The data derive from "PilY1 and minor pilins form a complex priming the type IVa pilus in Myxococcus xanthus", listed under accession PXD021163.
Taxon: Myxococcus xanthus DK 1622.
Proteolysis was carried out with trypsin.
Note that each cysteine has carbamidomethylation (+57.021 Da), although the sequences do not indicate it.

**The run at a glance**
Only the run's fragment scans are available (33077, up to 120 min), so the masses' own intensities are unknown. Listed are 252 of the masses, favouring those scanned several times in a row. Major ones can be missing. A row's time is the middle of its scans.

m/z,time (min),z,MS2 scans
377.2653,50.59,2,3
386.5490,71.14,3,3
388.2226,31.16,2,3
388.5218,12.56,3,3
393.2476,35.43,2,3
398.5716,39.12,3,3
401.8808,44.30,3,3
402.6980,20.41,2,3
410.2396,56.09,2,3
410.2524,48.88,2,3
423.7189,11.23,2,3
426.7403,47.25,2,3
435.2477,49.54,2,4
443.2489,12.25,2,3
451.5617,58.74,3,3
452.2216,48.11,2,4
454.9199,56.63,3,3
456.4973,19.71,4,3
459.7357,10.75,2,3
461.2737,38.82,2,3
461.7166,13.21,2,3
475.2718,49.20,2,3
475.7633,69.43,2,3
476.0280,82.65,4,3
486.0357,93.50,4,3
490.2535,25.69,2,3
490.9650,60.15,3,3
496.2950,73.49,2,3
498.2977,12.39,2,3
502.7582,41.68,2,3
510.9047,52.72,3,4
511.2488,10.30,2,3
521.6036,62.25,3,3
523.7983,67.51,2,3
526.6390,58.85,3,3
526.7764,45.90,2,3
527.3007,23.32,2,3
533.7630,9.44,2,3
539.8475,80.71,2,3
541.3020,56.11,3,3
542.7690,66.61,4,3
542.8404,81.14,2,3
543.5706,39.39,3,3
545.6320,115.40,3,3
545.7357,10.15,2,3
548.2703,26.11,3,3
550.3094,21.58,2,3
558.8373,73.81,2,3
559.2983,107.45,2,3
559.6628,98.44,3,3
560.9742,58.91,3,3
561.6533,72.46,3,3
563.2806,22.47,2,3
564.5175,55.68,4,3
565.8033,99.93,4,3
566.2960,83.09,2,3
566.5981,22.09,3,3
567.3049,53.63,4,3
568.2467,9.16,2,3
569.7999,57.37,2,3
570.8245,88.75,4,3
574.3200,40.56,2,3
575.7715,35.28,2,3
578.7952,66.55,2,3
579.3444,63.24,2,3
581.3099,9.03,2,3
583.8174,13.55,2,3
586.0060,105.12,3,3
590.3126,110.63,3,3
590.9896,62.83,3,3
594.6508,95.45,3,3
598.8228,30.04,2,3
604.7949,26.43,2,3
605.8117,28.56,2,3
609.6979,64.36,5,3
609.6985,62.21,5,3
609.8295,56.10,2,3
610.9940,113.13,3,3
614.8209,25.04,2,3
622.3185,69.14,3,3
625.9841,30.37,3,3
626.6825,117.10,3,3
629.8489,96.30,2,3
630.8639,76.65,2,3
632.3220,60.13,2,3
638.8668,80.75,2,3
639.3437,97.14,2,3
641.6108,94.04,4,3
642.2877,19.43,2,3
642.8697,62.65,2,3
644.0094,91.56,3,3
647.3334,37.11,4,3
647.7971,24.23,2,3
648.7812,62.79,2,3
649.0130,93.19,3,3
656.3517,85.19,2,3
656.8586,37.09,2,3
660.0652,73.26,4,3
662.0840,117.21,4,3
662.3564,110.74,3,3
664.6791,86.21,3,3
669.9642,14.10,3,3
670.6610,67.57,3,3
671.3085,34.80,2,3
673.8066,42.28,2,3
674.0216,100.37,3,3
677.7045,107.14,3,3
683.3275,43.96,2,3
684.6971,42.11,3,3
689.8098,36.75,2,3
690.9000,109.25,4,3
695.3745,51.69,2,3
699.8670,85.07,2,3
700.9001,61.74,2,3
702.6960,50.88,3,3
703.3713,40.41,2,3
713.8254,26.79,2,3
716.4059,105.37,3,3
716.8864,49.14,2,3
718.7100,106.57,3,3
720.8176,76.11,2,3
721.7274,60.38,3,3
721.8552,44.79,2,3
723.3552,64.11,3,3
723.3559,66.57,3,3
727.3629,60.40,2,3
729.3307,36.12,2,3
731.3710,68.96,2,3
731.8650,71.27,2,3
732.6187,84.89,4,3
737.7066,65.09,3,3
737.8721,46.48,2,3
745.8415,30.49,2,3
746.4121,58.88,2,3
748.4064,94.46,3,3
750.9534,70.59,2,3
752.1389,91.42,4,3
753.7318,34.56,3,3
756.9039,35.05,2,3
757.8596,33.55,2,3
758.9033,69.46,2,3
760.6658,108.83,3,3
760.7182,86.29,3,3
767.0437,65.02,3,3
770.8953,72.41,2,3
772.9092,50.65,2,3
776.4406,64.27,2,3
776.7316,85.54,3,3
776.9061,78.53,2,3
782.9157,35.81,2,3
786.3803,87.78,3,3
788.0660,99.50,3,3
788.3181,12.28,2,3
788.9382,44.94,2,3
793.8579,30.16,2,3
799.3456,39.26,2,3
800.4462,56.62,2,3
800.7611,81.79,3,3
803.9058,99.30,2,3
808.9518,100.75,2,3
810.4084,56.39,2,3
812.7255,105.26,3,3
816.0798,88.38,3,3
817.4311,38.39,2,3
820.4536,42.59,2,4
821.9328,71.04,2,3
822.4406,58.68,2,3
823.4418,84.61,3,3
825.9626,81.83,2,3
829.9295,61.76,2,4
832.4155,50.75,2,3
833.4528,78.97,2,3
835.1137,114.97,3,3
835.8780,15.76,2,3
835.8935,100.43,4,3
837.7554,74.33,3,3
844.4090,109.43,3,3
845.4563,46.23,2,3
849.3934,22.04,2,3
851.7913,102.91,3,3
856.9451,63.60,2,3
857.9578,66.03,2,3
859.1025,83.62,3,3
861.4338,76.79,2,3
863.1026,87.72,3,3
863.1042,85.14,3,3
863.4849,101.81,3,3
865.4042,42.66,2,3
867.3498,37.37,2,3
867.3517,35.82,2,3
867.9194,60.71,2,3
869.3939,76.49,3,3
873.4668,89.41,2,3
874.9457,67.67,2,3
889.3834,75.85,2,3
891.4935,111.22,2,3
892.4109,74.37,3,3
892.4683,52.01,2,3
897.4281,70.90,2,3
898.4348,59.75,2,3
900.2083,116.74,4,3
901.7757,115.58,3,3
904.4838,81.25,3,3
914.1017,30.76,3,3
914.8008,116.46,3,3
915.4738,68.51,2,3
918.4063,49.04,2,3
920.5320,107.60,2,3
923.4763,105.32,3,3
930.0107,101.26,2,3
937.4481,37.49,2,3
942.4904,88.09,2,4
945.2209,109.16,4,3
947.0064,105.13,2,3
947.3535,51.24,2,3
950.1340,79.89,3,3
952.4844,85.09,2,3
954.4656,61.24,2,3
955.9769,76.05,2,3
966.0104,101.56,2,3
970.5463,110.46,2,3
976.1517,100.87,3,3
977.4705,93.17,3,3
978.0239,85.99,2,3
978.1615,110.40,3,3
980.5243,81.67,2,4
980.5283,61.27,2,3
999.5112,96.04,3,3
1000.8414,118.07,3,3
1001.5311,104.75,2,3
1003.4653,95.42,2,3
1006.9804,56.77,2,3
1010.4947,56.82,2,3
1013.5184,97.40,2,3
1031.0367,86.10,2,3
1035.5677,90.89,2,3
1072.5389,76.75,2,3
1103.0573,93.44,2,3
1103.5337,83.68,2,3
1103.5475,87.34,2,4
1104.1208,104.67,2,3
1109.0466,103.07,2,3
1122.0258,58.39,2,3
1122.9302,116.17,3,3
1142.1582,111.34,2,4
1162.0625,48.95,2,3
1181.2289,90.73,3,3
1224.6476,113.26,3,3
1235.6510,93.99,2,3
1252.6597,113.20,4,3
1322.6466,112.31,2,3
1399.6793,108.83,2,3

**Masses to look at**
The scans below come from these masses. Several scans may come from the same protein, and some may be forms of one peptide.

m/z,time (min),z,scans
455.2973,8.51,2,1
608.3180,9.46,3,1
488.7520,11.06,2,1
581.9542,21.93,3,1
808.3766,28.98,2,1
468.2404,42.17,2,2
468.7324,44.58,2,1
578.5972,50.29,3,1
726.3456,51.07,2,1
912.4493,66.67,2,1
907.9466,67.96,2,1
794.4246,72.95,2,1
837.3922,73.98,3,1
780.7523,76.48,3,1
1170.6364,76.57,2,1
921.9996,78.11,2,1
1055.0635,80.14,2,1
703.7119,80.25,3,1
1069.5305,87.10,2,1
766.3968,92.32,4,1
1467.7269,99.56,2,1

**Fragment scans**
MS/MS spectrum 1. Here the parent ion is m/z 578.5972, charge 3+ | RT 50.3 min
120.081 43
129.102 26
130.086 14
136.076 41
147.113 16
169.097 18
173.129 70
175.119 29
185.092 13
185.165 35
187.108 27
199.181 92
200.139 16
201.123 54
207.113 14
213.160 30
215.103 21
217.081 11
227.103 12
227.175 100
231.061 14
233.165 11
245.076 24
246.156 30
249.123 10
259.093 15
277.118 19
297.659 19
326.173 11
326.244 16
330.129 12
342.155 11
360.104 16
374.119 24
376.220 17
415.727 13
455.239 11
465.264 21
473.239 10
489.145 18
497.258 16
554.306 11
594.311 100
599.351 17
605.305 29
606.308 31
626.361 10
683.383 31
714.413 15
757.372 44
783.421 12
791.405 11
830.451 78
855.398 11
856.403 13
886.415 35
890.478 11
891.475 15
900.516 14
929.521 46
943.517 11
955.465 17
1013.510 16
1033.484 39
ID: VDDEELFEYPGHGAR (confidence 99%)
From: Conserved domain protein (MXAN_4056, Q1D539)
Ions assigned:
ion	m/z
y(6)	594.311
y(7)	757.372
imm(F)	120.081
imm(Y)	136.076
y(9)	1033.484
y(8)	886.415
y(2)	246.156
y(1)	175.119
a(2)	187.108
internal-DEE	374.119
b(2)	215.103
y(6)²⁺	297.659
internal-DDEE	489.145
y(5)	497.258
internal-DDE	360.104
b(3)	330.129
Looks chimeric with: LLVFGHITQK [z=2] - y(1) 147.113, b(2) 227.175, b(3) 326.244, y(3) 376.220, y(5) 626.361, y(6) 683.383, y(7) 830.451, y(8) 929.521

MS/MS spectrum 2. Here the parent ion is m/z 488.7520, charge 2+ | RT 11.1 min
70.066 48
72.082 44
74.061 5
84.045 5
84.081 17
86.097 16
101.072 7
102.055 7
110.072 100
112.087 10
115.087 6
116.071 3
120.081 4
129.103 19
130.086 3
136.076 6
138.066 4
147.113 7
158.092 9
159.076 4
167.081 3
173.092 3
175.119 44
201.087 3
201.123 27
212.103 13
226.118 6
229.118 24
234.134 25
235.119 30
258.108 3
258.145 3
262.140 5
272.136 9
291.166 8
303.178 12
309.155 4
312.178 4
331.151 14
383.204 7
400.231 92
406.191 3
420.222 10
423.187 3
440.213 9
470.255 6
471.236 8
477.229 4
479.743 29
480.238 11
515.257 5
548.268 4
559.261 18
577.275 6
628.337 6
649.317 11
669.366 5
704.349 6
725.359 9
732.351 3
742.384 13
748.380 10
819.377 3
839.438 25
ID: HPNLDPQR (confidence 99%)
From: Acetyl-CoA acetyltransferase family protein (MXAN_6988, Q1CWX1)
Ions assigned:
ion	m/z
imm(H)	110.072
y(3)	400.231
imm(P)	70.066
y(1)	175.119
b(2)	235.119
precursor-H2O²⁺	479.743
internal-LD-CO	201.123
y(7)	839.438
internal-LD	229.118
b(5)-H2O	559.261
imm(L/I)	86.097
b(3)-H2O	331.151
y(6)	742.384
internal-PN	212.103
y(2)	303.178
precursor-NH3²⁺	480.238
imm(R-NH3)	112.087
y(7)²⁺	420.222
internal-PNLD	440.213
y(6)-NH3	725.359
y(1)-NH3	158.092
imm(Q)	101.072
y(3)-NH3	383.204
b(5)	577.275
y(5)	628.337
internal-PQ	226.118
imm(Q-NH3)	84.045
y(4)	515.257

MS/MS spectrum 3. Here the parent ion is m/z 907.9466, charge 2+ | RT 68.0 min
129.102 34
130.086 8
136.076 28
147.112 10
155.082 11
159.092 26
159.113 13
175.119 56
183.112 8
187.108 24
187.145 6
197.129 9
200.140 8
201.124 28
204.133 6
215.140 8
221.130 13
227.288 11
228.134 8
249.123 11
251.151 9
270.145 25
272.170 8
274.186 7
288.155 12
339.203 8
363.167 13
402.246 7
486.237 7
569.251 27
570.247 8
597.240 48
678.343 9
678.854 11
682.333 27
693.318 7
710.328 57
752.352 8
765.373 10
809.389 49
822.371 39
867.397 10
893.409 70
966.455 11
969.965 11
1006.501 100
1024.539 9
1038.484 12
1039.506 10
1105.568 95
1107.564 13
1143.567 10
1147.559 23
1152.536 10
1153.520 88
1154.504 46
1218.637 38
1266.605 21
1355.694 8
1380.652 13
ID: SGWEHLVIAGGVESMSR (confidence 99%)
From: Acetyl-CoA acetyltransferase family protein (MXAN_6988, Q1CWX1)
Ions assigned:
ion	m/z
y(10)	1006.501
y(11)	1105.568
y(9)	893.409
b(6)	710.328
y(1)	175.119
b(7)	809.389
b(5)	597.240
y(8)	822.371
y(12)	1218.637
a(6)	682.333
imm(W)	159.092
b(11)	1107.564
internal-HL	251.151
y(13)	1355.694

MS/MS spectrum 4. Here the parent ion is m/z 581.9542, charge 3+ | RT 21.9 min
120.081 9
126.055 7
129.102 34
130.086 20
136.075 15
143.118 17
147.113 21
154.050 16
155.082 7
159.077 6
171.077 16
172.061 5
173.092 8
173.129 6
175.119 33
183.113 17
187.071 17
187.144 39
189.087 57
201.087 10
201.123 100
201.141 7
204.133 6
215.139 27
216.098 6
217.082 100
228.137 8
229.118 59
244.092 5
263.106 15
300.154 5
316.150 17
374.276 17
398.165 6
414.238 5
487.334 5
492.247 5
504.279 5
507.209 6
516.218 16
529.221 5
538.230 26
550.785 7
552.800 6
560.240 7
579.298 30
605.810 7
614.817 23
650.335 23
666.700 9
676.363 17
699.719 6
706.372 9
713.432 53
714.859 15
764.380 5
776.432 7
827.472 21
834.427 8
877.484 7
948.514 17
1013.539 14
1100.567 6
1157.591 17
ID: SEVEAAGSGENPEALRK (confidence 99%)
From: Serine/threonine protein kinase (MXAN_6570, Q1CY31)
Ions assigned:
ion	m/z
b(2)	217.082
a(2)	189.087
y(6)	713.432
y(1)-H2O	129.102
y(11)²⁺	579.298
y(13)²⁺	650.335
y(12)²⁺	614.817
y(7)	827.472
y(1)	147.113
y(1)-NH3	130.086
y(11)	1157.591
b(3)	316.150
y(14)²⁺	714.859
y(9)	1013.539
y(12)-H2O²⁺	605.810
y(10)²⁺	550.785
internal-GENP	398.165
internal-AGS	216.098
y(10)	1100.567
y(4)	487.334
internal-VEA	300.154
y(7)²⁺	414.238

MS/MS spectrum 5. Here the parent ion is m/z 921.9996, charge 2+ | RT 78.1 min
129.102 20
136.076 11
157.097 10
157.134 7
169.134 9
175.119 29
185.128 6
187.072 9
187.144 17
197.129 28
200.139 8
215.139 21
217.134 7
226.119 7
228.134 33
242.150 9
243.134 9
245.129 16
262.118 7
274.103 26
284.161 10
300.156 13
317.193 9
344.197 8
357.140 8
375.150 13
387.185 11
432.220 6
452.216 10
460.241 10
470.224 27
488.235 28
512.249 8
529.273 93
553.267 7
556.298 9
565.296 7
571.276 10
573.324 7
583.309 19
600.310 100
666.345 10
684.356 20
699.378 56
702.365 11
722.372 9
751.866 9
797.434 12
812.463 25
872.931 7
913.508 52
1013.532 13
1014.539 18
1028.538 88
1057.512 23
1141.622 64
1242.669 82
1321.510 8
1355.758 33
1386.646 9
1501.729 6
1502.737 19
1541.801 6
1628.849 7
ID: LTSGELTLDTLVAPAGER (confidence 90%)
From: Conserved domain protein (MXAN_4056, Q1D539)
Ions assigned:
ion	m/z
y(6)	600.310
y(5)	529.273
y(10)	1028.538
y(12)	1242.669
y(11)	1141.622
y(7)	699.378
y(9)	913.508
y(13)	1355.758
y(1)	175.119
b(2)-H2O	197.129
b(5)	488.235
b(5)-H2O	470.224
internal-SGE	274.103
y(8)	812.463
b(2)	215.139
b(7)-H2O	684.356
b(6)-H2O	583.309
a(2)	187.144
internal-TSGE	375.150
internal-GEL	300.156
b(8)-H2O	797.434
b(7)	702.365
internal-SGEL	387.185
a(5)	460.241
b(3)-H2O	284.161
internal-GE	187.072
internal-EL	243.134
y(5)-NH3	512.249
internal-PAG	226.119
y(16)	1628.849
y(4)	432.220

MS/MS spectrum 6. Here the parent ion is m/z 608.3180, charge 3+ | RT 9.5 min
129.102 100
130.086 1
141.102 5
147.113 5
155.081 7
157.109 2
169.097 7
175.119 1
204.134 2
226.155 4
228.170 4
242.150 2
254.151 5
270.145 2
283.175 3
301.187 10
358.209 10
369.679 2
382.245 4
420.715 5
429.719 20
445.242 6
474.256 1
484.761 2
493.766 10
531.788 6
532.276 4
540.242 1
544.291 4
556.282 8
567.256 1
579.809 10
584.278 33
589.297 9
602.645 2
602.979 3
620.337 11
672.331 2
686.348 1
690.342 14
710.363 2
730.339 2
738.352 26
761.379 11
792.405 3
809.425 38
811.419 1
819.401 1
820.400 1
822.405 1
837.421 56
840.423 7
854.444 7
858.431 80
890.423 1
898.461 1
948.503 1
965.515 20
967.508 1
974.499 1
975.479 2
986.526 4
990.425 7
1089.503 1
ID: RPGSGEPGVKPATGSSGPGK (confidence 99%)
From: Conserved domain protein (MXAN_4056, Q1D539)
Ions assigned:
ion	m/z
y(1)-H2O	129.102
y(10)	858.431
b(9)	837.421
a(9)	809.425
b(6)	584.278
b(8)	738.352
y(10)²⁺	429.719
b(10)	965.515
y(8)	690.342
y(14)²⁺	620.337
y(9)	761.379
y(3)	301.187
y(11)²⁺	493.766
y(4)	358.209
y(7)	589.297
a(6)	556.282
internal-PA	169.097
y(10)-H2O	840.423
internal-PG	155.081
y(5)	445.242
b(11)²⁺	531.788
internal-PA-CO	141.102
internal-PGV	254.151
y(1)	147.113
y(10)-H2O²⁺	420.715
internal-VK	228.170
internal-KP	226.155
y(6)	532.276
internal-PGVK	382.245
y(11)	986.526
y(3)-H2O	283.175
precursor-NH3³⁺+i	602.979
b(8)²⁺	369.679
y(2)	204.134
precursor-NH3³⁺	602.645
y(8)-H2O	672.331
y(11)-H2O²⁺	484.761
internal-PAT	270.145
b(9)-NH3	820.400
b(6)-NH3	567.256
b(10)-H2O²⁺	474.256
y(1)-NH3	130.086

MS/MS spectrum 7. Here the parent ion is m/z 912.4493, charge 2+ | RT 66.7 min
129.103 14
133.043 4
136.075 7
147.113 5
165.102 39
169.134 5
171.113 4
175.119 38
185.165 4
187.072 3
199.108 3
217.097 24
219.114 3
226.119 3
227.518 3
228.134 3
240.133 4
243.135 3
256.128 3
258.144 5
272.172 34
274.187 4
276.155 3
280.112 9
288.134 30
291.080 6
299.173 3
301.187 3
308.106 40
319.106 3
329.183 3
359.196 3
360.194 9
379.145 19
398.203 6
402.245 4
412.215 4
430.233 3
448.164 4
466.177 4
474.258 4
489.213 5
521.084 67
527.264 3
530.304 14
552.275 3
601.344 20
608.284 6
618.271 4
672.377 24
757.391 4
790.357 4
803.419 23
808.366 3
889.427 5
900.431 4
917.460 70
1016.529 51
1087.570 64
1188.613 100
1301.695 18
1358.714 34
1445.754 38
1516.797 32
ID: FCASGLTAVNMAAQQVR (confidence 99%)
From: Acetyl-CoA acetyltransferase family protein (MXAN_6988, Q1CWX1)
Ions assigned:
ion	m/z
y(11)	1188.613
y(8)	917.460
y(10)	1087.570
y(9)	1016.529
b(2)	308.106
y(1)	175.119
y(14)	1445.754
y(13)	1358.714
y(15)	1516.797
y(6)	672.377
y(7)	803.419
y(5)	601.344
b(3)	379.145
y(12)	1301.695
y(4)	530.304
a(2)	280.112
internal-SGL	258.144
b(9)-H2O	889.427
y(8)-NH3	900.431
y(2)	274.187
y(3)	402.245
internal-GL	171.113
b(4)	466.177
b(4)-H2O	448.164
b(6)-H2O	618.271
b(8)-H2O	790.357
imm(C(cam))	133.043
internal-SGL-H2O	240.133
b(8)	808.366
internal-ASGL	329.183
internal-CAS	319.106
internal-QV	228.134

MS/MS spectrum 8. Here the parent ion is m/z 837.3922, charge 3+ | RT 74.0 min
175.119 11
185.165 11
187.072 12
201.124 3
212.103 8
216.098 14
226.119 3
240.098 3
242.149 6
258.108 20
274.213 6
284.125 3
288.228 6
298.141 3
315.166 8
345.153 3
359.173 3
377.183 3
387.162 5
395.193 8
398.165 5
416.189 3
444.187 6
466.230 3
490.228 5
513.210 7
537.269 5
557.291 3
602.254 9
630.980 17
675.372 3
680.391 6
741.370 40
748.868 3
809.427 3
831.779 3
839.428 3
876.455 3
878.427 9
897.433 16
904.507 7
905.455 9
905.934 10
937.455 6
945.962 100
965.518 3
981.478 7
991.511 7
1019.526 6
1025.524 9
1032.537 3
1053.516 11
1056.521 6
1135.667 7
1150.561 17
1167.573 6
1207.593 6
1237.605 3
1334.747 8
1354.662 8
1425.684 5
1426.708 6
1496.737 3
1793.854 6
ID: EGAFGSAPPAEAAFSELHPSGPMPR (confidence 90%)
From: Serine/threonine protein kinase (MXAN_6570, Q1CY31)
Ions assigned:
ion	m/z
y(18)²⁺	945.962
y(7)	741.370
b(3)	258.108
y(17)²⁺	897.433
internal-GSA	216.098
b(2)	187.072
y(1)	175.119
y(21)²⁺	1053.516
b(7)-H2O	602.254
y(8)	878.427
y(12)	1354.662
internal-PPAE	395.193
y(9)	991.511
y(19)²⁺	981.478
y(17)	1793.854
y(11)	1207.593
b(5)-H2O	444.187
y(18)-NH3²⁺	937.455
y(13)	1425.684
internal-PPAEAA	537.269
b(4)-H2O	387.162
internal-PAE	298.141
internal-PPAEA	466.230
y(14)	1496.737
b(3)-H2O	240.098
internal-AAFS	377.183
y(14)²⁺	748.868
y(5)	557.291

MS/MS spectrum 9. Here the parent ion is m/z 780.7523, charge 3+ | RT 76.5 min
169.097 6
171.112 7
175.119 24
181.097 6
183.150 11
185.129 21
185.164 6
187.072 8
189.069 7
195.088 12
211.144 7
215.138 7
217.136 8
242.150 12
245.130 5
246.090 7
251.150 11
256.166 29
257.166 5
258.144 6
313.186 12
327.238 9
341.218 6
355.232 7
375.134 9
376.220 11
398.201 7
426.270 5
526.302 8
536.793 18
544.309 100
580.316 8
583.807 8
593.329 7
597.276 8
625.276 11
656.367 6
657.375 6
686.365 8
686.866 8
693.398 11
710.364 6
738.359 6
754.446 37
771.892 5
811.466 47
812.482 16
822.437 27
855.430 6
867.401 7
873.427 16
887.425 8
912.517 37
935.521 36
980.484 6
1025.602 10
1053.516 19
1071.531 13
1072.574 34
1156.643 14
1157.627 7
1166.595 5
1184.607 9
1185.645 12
ID: IAAVATSGSDPTIMLTGPIPATQK (confidence 99%)
From: Acetyl-CoA acetyltransferase family protein (MXAN_6988, Q1CWX1)
Ions assigned:
ion	m/z
y(5)	544.309
y(8)	811.466
y(9)	912.517
y(7)	754.446
b(3)	256.166
b(2)	185.129
b(12)-H2O	1053.516
b(10)	873.427
y(11)	1156.643
b(12)	1071.531
internal-AAVA	313.186
internal-AAV	242.150
internal-PI-CO	183.150
y(3)	376.220
y(10)	1025.602
a(4)	327.238
b(13)	1184.607
internal-IM-CO	217.136
y(5)-H2O	526.302
b(4)	355.232
internal-AV	171.112
internal-PATQ	398.201
internal-PI	211.144
internal-TI	215.138
b(10)-H2O	855.430
y(2)-NH3	258.144
internal-PA	169.097
internal-IM	245.130
b(5)	426.270
b(13)-H2O	1166.595
Looks chimeric with: GMGELHLEIYIER [z=2] - y(1) 175.119, b(2) 189.069, b(3) 246.090, b(4) 375.134, b(6) 625.276, y(5) 693.398, b(7) 738.359, y(6) 822.437, b(8) 867.401, y(7) 935.521, b(9) 980.484, y(8) 1072.574

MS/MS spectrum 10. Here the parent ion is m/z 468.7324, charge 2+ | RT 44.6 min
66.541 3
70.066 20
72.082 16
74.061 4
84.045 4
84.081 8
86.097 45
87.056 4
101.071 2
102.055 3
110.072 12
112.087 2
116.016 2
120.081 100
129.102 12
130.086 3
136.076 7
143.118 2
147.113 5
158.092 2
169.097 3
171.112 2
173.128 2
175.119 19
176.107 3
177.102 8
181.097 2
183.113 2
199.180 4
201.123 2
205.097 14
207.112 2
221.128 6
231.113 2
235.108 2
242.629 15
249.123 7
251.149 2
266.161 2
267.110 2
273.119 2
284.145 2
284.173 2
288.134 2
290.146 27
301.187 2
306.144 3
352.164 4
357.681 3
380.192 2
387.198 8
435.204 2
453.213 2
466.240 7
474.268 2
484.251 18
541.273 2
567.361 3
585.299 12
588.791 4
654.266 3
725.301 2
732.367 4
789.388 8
ID: FGFTPPN(deam)R (confidence 99%)
From: Large ribosomal subunit protein uL15 (rplO, Q1D756)
Ions assigned:
ion	m/z
imm(F)	120.081
y(2)	290.146
imm(P)	70.066
y(1)	175.119
y(4)	484.251
y(4)²⁺	242.629
b(2)	205.097
y(5)	585.299
y(7)	789.388
y(3)	387.198
a(2)	177.102
internal-FT	249.123
y(4)-H2O	466.240
internal-FT-CO	221.128
b(3)	352.164
imm(T)	74.061
y(6)	732.367
internal-GFT	306.144
y(6)-H2O²⁺	357.681
internal-GFT-H2O	288.134
internal-FT-H2O	231.113
y(2)-NH3	273.119
b(4)	453.213
y(5)-H2O²⁺	284.145
b(4)-H2O	435.204
imm(R-NH3)	112.087
y(1)-NH3	158.092

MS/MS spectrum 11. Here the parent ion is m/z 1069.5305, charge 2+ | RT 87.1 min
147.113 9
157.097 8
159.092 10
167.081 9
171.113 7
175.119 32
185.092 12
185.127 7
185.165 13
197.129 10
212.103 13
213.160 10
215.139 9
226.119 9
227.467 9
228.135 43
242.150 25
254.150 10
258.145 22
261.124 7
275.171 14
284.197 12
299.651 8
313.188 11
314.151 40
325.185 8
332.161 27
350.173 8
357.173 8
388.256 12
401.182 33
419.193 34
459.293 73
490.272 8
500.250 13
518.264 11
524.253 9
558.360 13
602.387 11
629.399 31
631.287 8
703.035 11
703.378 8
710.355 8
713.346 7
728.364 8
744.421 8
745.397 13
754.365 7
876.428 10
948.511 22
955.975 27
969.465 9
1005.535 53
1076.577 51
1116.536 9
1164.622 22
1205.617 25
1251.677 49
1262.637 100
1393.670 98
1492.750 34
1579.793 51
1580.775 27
ID: LNPSFSVMGEAGGFDAVALQK (confidence 99%)
From: Acetyl-CoA acetyltransferase family protein (MXAN_6988, Q1CWX1)
Ions assigned:
ion	m/z
y(13)	1262.637
y(14)	1393.670
y(4)	459.293
y(10)	1005.535
y(11)	1076.577
y(16)	1579.793
b(2)	228.135
internal-PSF-H2O	314.151
y(15)	1492.750
internal-PSFS	419.193
y(6)	629.399
internal-PSF	332.161
y(19)²⁺	955.975
y(12)	1205.617
internal-LQ	242.150
y(2)-NH3	258.145
y(9)	948.511
y(2)	275.171
y(5)	558.360
internal-NP	212.103
b(7)	745.397
internal-VAL	284.197
y(3)	388.256
internal-PS	185.092
internal-PSFSV	518.264
internal-ALQ	313.188
b(8)	876.428
y(1)	147.113
internal-PS-H2O	167.081
b(3)	325.185
b(7)-NH3	728.364
y(7)	744.421
internal-PS-CO	157.097
internal-AL	185.127
internal-AV	171.113

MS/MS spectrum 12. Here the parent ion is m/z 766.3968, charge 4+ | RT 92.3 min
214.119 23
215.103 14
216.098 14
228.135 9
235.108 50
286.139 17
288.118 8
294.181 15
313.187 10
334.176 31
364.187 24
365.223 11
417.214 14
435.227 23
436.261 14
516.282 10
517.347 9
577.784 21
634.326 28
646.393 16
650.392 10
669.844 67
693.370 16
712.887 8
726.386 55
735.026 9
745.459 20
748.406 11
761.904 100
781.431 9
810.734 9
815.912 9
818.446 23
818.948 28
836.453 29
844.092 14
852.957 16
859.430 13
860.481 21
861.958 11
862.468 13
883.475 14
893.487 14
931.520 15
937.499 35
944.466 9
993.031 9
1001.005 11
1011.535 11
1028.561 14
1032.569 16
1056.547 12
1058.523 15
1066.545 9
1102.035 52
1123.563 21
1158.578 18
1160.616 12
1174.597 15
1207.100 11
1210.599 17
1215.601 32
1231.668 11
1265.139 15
ID: TVYAVVNLSDLEQHFDAGATADVETLRK (confidence 90%)
From: Large ribosomal subunit protein uL15 (rplO, Q1D756)
Ions assigned:
ion	m/z
b(21)²⁺	1102.035
y(22)²⁺	1215.601
internal-VYA	334.176
b(3)	364.187
b(4)	435.227
b(8)	860.481
y(6)	745.459
y(21)²⁺	1158.578
internal-ADV	286.139
y(9)	1032.569
y(5)	646.393
y(19)²⁺	1058.523
y(23)²⁺	1265.139
y(8)	931.520
b(4)-H2O	417.214
y(11)	1160.616
y(22)-NH3²⁺	1207.100
y(18)²⁺	1001.005
y(12)	1231.668
b(5)-H2O	516.282
internal-VVN	313.187
y(20)³⁺	735.026
y(15)²⁺	815.912
y(22)³⁺	810.734
y(4)	517.347
y(17)²⁺	944.466
internal-TAD	288.118
Looks chimeric with: LLANHQAPVVSLYTVFQVGSR [z=3] - y(6) 693.370, b(7) 748.406, y(8) 893.487, y(9) 1056.547

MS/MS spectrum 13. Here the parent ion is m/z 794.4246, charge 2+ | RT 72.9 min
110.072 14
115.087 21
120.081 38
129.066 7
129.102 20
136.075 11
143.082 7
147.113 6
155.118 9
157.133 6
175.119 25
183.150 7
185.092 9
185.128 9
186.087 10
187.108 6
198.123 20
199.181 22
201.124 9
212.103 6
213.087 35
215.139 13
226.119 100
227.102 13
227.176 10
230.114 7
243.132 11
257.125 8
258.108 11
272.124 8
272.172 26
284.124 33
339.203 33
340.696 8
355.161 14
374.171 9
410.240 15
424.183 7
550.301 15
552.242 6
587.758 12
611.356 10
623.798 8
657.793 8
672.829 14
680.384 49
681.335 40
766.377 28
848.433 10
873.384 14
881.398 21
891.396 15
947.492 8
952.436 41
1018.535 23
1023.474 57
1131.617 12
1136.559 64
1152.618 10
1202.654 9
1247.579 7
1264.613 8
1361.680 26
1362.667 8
ID: ILPQLAADTDFVER (confidence 99%)
From: Serine/threonine protein kinase (MXAN_6570, Q1CY31)
Ions assigned:
ion	m/z
y(10)	1136.559
y(9)	1023.474
y(8)	952.436
y(12)²⁺	681.335
imm(F)	120.081
internal-LPQ	339.203
y(6)	766.377
y(12)	1361.680
y(1)	175.119
a(2)	199.181
y(7)	881.398
y(4)	550.301
internal-PQLA	410.240
y(12)-NH3²⁺	672.829
internal-AAD	258.108
b(2)	227.176
y(11)	1264.613
y(11)-H2O²⁺	623.798
y(11)-NH3	1247.579

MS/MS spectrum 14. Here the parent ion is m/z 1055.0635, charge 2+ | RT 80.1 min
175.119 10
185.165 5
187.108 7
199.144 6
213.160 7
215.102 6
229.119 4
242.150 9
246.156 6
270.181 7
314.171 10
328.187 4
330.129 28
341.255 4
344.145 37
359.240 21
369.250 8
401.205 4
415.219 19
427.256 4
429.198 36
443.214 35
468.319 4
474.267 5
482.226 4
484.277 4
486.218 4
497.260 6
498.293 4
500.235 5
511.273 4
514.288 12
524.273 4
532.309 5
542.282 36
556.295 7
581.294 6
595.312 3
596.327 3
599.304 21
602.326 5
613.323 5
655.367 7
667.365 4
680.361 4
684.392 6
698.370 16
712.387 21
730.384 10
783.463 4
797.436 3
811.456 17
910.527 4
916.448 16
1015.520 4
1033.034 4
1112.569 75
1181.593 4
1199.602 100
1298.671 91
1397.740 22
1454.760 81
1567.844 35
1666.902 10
ID: IDDVVLGVVSPVGEQGADIAR (confidence 99%)
From: Acetyl-CoA acetyltransferase family protein (MXAN_6988, Q1CWX1)
Ions assigned:
ion	m/z
y(12)	1199.602
y(13)	1298.671
y(15)	1454.760
y(11)	1112.569
b(3)	344.145
internal-DDVV	429.198
b(5)	542.282
y(16)	1567.844
b(4)	443.214
internal-DDV	330.129
y(14)	1397.740
y(3)	359.240
b(7)	712.387
a(4)	415.219
b(8)	811.456
y(9)	916.448
a(5)	514.288
y(17)	1666.902
y(7)	730.384
y(1)	175.119
internal-DVV	314.171
internal-VVLG	369.250
b(6)	655.367
internal-VS	187.108
internal-VL	213.160
internal-VLG	270.181
a(7)	684.392
internal-DV	215.102
y(2)	246.156
internal-VV	199.144
y(6)	602.326
internal-VL-CO	185.165
y(4)	474.267
y(10)	1015.520
a(8)	783.463
b(2)	229.119
b(5)-H2O	524.273
y(12)-H2O	1181.593
b(9)	910.527
internal-DVVL	427.256

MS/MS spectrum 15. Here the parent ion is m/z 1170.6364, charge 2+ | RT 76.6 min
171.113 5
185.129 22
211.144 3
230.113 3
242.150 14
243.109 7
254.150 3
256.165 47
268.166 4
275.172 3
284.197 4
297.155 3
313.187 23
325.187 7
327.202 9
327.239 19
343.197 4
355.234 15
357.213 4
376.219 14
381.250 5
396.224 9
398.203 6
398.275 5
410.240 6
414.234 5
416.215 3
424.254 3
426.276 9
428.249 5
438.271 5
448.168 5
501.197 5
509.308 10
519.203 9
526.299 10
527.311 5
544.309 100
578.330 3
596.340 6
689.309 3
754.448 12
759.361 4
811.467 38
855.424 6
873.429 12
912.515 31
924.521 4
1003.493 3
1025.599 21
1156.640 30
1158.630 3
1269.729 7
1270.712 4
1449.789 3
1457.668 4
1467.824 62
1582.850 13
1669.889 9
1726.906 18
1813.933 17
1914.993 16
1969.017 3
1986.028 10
Same neutral mass as scan 9, at another charge and at about the same time. The peaks in common include scan 9's b(10), y(3), y(5), y(7), y(8), y(9), y(10) and y(11).
ID: IAAVATSGSDPTIMLTGPIPATQK (confidence 90%)
From: Acetyl-CoA acetyltransferase family protein (MXAN_6988, Q1CWX1)
Ions assigned:
ion	m/z
y(5)	544.309
y(14)	1467.824
b(3)	256.165
y(8)	811.467
y(9)	912.515
y(11)	1156.640
internal-AAVA	313.187
b(2)	185.129
y(10)	1025.599
a(4)	327.239
y(17)	1726.906
y(18)	1813.933
y(19)	1914.993
b(4)	355.234
internal-AAV	242.150
y(3)	376.219
y(15)	1582.850
y(7)	754.448
b(10)	873.429
y(20)	1986.028
b(6)-H2O	509.308
y(5)-H2O	526.299
y(16)	1669.889
y(12)	1269.729
b(10)-H2O	855.424
b(7)-H2O	596.340
internal-PATQ	398.203
internal-AV	171.113
internal-AVAT	343.197
internal-GPI	268.166
y(2)	275.172
internal-PI	211.144
internal-TQ	230.113

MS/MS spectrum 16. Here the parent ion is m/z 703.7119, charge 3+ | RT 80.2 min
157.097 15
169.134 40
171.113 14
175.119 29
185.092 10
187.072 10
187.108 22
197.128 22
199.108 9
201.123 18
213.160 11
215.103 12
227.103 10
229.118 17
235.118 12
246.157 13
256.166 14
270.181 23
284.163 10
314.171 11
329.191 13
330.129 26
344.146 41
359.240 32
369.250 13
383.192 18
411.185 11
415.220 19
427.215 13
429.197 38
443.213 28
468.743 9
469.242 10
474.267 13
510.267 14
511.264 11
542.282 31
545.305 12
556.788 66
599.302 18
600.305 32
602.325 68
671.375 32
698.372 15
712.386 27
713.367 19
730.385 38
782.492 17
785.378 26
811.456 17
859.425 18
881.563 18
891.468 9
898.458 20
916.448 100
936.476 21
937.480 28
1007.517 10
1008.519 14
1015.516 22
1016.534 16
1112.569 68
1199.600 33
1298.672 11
Same neutral mass as scan 14, at another charge and at about the same time. Recurring here: scan 14's y(4), y(6), y(7), y(9), y(10), y(11), y(12) and y(13).
ID: IDDVVLGVVSPVGEQGADIAR (confidence 99%)
From: Acetyl-CoA acetyltransferase family protein (MXAN_6988, Q1CWX1)
Ions assigned:
ion	m/z
y(9)	916.448
y(11)	1112.569
y(6)	602.325
y(11)²⁺	556.788
b(3)	344.146
internal-PV-CO	169.134
internal-DDVV	429.197
y(7)	730.385
y(12)	1199.600
y(12)²⁺	600.305
y(3)	359.240
b(5)	542.282
y(1)	175.119
b(4)	443.213
b(7)	712.386
internal-DDV	330.129
internal-VLG	270.181
y(10)	1015.516
internal-VS	187.108
internal-PV	197.128
a(4)	415.220
internal-PVGE	383.192
a(2)	201.123
y(8)	859.425
b(8)	811.456
b(2)	229.118
internal-GV	157.097
internal-LG	171.113
internal-GVV	256.166
y(4)	474.267
internal-VVLG	369.250
y(2)	246.157
y(5)	545.305
internal-DV	215.103
internal-VL	213.160
y(13)	1298.672
internal-DVV	314.171
internal-GE	187.072
internal-SP	185.092

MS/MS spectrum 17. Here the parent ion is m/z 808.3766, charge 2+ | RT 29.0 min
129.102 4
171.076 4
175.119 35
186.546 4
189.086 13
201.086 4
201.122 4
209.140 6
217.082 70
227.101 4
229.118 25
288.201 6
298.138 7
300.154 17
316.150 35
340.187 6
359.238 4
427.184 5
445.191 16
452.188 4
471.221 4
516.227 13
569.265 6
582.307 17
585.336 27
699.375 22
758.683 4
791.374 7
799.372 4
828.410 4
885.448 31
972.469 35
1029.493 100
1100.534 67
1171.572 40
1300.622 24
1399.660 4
Compared with scan 4, the neutral mass is about 128.10 Da lighter. Shared peaks include scan 4's b(2) and b(3). Moved by the same mass: scan 4's y(4) to 359.238 (y(3) here), y(6) to 585.336 (y(5) here), y(7) to 699.375 (y(6) here), y(9) to 885.448 (y(8) here), y(10) to 972.469 (y(9) here).
ID: SEVEAAGSGENPEALR (confidence 90%)
From: Serine/threonine protein kinase (MXAN_6570, Q1CY31)
Ions assigned:
ion	m/z
y(10)	1029.493
b(2)	217.082
y(11)	1100.534
y(12)	1171.572
y(1)	175.119
b(3)	316.150
y(9)	972.469
y(8)	885.448
y(5)	585.336
internal-EV	229.118
y(13)	1300.622
y(6)	699.375
internal-VEA	300.154
b(4)	445.191
a(2)	189.086
b(5)	516.227
b(3)-H2O	298.138
b(6)-H2O	569.265
y(2)	288.201
b(4)-H2O	427.184
y(3)	359.238
y(14)	1399.660
precursor-H2O²⁺	799.372
internal-EA	201.086
internal-PE	227.101
y(7)	828.410
internal-EV-CO	201.122

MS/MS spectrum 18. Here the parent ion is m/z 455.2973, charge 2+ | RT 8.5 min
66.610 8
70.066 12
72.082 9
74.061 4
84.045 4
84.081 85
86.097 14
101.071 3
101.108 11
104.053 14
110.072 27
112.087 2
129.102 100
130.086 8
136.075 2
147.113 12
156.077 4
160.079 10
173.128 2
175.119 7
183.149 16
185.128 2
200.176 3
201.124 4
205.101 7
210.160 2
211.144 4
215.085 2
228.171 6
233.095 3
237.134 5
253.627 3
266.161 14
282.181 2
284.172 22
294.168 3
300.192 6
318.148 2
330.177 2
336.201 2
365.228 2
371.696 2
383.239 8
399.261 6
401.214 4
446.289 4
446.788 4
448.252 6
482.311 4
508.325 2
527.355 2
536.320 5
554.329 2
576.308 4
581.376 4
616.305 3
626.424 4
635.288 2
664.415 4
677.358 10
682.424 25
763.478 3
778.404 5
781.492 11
ID: KVTVVVHK (confidence 99%)
From: Large ribosomal subunit protein uL15 (rplO, Q1D756)
Ions assigned:
ion	m/z
y(1)-H2O	129.102
imm(K-NH3)	84.081
imm(H)	110.072
y(6)	682.424
y(2)	284.172
y(2)-H2O	266.161
y(1)	147.113
a(1)	101.108
y(7)	781.492
imm(V)	72.082
y(1)-NH3	130.086
y(3)	383.239
internal-VTVV	399.261
b(2)	228.171
internal-VTV	300.192
precursor-NH3²⁺	446.788
y(4)	482.311
b(2)-NH3	211.144
imm(T)	74.061
y(6)-H2O	664.415
y(5)	581.376
b(6)	626.424
precursor-H2O²⁺	446.289
b(7)	763.478
a(2)	200.176
internal-VVH	336.201
y(3)-H2O	365.228
b(2)-H2O	210.160
b(5)	527.355
internal-VTV-H2O	282.181
Looks chimeric with: MTTQSVSR [z=2] - y(1) 175.119, b(2) 233.095, y(4) 448.252, y(5) 576.308, y(6) 677.358, y(7) 778.404

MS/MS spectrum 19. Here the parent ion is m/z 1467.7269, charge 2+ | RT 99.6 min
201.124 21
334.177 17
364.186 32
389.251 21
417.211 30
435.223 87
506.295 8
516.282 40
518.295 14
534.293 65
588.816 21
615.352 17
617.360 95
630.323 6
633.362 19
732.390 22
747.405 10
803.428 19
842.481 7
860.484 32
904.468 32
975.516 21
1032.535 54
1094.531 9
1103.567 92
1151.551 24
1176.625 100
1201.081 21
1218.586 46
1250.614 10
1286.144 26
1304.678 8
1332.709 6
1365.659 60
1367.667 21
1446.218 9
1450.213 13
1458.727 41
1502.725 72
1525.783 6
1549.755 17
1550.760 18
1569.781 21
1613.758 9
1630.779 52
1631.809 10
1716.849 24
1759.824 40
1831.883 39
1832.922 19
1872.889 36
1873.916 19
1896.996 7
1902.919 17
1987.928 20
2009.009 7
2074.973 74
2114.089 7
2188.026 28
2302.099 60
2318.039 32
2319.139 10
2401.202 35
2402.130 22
Compared with scan 12, this peptide measures about 128.12 Da lighter. Shared peaks include that scan's b(3), b(4) and b(8). Moved by the same mass, divided by the ion's charge: that scan's y(9) to 904.468 (y(8) here), y(12) to 1103.567 (y(11) here), y(21)²⁺ to 1094.531 (y(20)²⁺ here), y(22)²⁺ to 1151.551 (y(21)²⁺ here), y(23)²⁺ to 1201.081 (y(22)²⁺ here).
ID: TVYAVVNLSDLEQHFDAGATADVETLR (confidence 99%)
From: Large ribosomal subunit protein uL15 (rplO, Q1D756)
Ions assigned:
ion	m/z
y(5)	617.360
y(11)	1103.567
b(4)	435.223
y(19)	2074.973
y(14)	1502.725
b(5)	534.293
y(13)	1365.659
y(21)	2302.099
y(10)	1032.535
y(15)	1630.779
y(12)	1218.586
precursor-H2O²⁺	1458.727
b(5)-H2O	516.282
y(16)	1759.824
b(16)	1831.883
y(17)	1872.889
y(22)	2401.202
b(8)	860.484
y(8)	904.468
b(3)	364.186
b(4)-H2O	417.211
y(20)	2188.026
y(24)²⁺	1286.144
y(21)²⁺	1151.551
b(15)	1716.849
y(6)	732.390
y(25)²⁺	1367.667
y(22)²⁺	1201.081
b(2)	201.124
b(14)	1569.781
y(3)	389.251
y(9)	975.516
y(18)	1987.928
y(7)	803.428
b(6)	633.362
b(17)	1902.919
internal-VYA	334.177
b(6)-H2O	615.352
y(4)	518.295
b(7)	747.405
y(23)²⁺	1250.614
y(20)²⁺	1094.531
y(15)-NH3	1613.758
a(5)	506.295
b(12)	1304.678
b(8)-H2O	842.481

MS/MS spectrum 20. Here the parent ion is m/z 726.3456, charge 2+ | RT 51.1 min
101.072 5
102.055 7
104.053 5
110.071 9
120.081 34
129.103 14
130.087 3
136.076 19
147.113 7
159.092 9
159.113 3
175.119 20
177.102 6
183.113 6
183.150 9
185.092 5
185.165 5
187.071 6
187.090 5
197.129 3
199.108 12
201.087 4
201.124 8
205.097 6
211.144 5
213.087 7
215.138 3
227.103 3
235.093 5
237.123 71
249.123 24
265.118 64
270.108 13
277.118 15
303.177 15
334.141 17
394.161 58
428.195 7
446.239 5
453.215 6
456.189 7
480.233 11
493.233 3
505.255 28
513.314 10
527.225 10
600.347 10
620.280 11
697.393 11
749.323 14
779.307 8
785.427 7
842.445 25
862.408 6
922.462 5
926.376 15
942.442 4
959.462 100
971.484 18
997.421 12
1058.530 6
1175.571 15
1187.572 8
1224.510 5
ID: FEGFEGGQSPLQR (confidence 90%)
From: Large ribosomal subunit protein uL15 (rplO, Q1D756)
Ions assigned:
ion	m/z
imm(F)	120.081
y(8)	842.445
a(2)	249.123
y(1)	175.119
y(9)	971.484
b(3)	334.141
y(11)	1175.571
y(2)	303.177
b(2)	277.118
y(5)	600.347
y(4)	513.314
imm(E)	102.055
y(7)	785.427
imm(Q)	101.072

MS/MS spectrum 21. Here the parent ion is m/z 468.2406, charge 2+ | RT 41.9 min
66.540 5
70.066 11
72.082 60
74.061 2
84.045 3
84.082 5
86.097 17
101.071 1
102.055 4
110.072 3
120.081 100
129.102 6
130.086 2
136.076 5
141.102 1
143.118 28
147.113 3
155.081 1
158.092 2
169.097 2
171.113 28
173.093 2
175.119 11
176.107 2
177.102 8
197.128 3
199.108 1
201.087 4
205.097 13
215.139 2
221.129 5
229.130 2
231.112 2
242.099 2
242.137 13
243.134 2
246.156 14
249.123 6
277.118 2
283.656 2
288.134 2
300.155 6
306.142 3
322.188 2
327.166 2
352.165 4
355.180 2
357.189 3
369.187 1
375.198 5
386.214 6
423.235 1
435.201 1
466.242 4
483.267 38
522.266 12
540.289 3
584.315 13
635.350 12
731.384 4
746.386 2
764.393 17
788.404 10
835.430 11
Against scan 10, the neutral mass is about 0.98 Da lighter. Shared peaks include scan 10's b(2), b(3) and y(1). Shifted by that mass, divided by the ion's charge: that scan's y(3) to 386.214, y(4) to 483.267, y(4)²⁺ to 242.137, y(5) to 584.315, y(6) to 731.384.
ID: FGFTPPNR (confidence 99%)
From: Large ribosomal subunit protein uL15 (rplO, Q1D756)
Ions assigned:
ion	m/z
imm(F)	120.081
y(4)	483.267
y(4)²⁺	242.137
y(5)	584.315
b(2)	205.097
imm(P)	70.066
y(1)	175.119
y(7)	788.404
a(2)	177.102
internal-FT	249.123
y(3)	386.214
internal-FT-CO	221.129
y(6)	731.384
b(3)	352.165
y(4)-NH3	466.242
internal-GFT	306.142
y(6)-H2O²⁺	357.189
internal-FT-H2O	231.112
imm(T)	74.061
internal-GFT-H2O	288.134
y(5)-H2O²⁺	283.656
y(1)-NH3	158.092
y(3)-NH3	369.187
internal-TP	199.108
b(4)-H2O	435.201
Looks chimeric with: VAELFEAR [z=2] - b(2) 171.113, y(2) 246.156, b(3) 300.155, y(3) 375.198, y(4) 522.266, y(5) 635.350, y(6) 764.393, y(7) 835.430

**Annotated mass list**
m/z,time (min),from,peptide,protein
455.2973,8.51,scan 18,KVTVVVHK,rplO
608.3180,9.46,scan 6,RPGSGEPGVKPATGSSGPGK,Conserved domain protein (Q1D539)
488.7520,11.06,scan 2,HPNLDPQR,Acetyl-CoA acetyltransferase family protein (Q1CWX1)
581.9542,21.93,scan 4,SEVEAAGSGENPEALRK,Serine/threonine protein kinase (Q1CY31)
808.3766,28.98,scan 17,SEVEAAGSGENPEALR,Serine/threonine protein kinase (Q1CY31)
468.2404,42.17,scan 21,FGFTPPNR,rplO
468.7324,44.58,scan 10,FGFTPPN(deam)R,rplO
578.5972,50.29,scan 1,VDDEELFEYPGHGAR,Conserved domain protein (Q1D539)
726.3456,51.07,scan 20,FEGFEGGQSPLQR,rplO
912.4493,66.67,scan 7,FCASGLTAVNMAAQQVR,Acetyl-CoA acetyltransferase family protein (Q1CWX1)
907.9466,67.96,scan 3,SGWEHLVIAGGVESMSR,Acetyl-CoA acetyltransferase family protein (Q1CWX1)
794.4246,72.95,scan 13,ILPQLAADTDFVER,Serine/threonine protein kinase (Q1CY31)
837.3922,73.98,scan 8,EGAFGSAPPAEAAFSELHPSGPMPR,Serine/threonine protein kinase (Q1CY31)
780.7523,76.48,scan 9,IAAVATSGSDPTIMLTGPIPATQK,Acetyl-CoA acetyltransferase family protein (Q1CWX1)
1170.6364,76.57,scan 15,IAAVATSGSDPTIMLTGPIPATQK,Acetyl-CoA acetyltransferase family protein (Q1CWX1)
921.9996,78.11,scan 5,LTSGELTLDTLVAPAGER,Conserved domain protein (Q1D539)
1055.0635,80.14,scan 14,IDDVVLGVVSPVGEQGADIAR,Acetyl-CoA acetyltransferase family protein (Q1CWX1)
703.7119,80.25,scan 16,IDDVVLGVVSPVGEQGADIAR,Acetyl-CoA acetyltransferase family protein (Q1CWX1)
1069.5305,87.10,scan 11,LNPSFSVMGEAGGFDAVALQK,Acetyl-CoA acetyltransferase family protein (Q1CWX1)
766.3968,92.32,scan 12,TVYAVVNLSDLEQHFDAGATADVETLRK,rplO
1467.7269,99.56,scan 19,TVYAVVNLSDLEQHFDAGATADVETLR,rplO

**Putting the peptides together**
- Scans 1, 5 and 6: 3 peptides of Conserved domain protein (MXAN_4056, Q1D539). These scans cover residues 48-65 and 159-193 of its 321 residues.
- Scans 2, 3, 7, 9, 11, 14, 15 and 16: 6 peptides of Acetyl-CoA acetyltransferase family protein (MXAN_6988, Q1CWX1). These scans cover residues 43-71, 91-124, 221-241 and 286-309 of its 403 residues.
- Scans 4, 8, 13 and 17: 4 peptides of Serine/threonine protein kinase (MXAN_6570, Q1CY31). These scans cover residues 73-86, 634-658 and 1211-1227 of its 1243 residues.
- Scans 10, 12, 18, 19, 20 and 21: 5 peptides of Large ribosomal subunit protein uL15 (rplO, Q1D756). These scans cover residues 48-60, 65-100 and 122-129 of its 175 residues.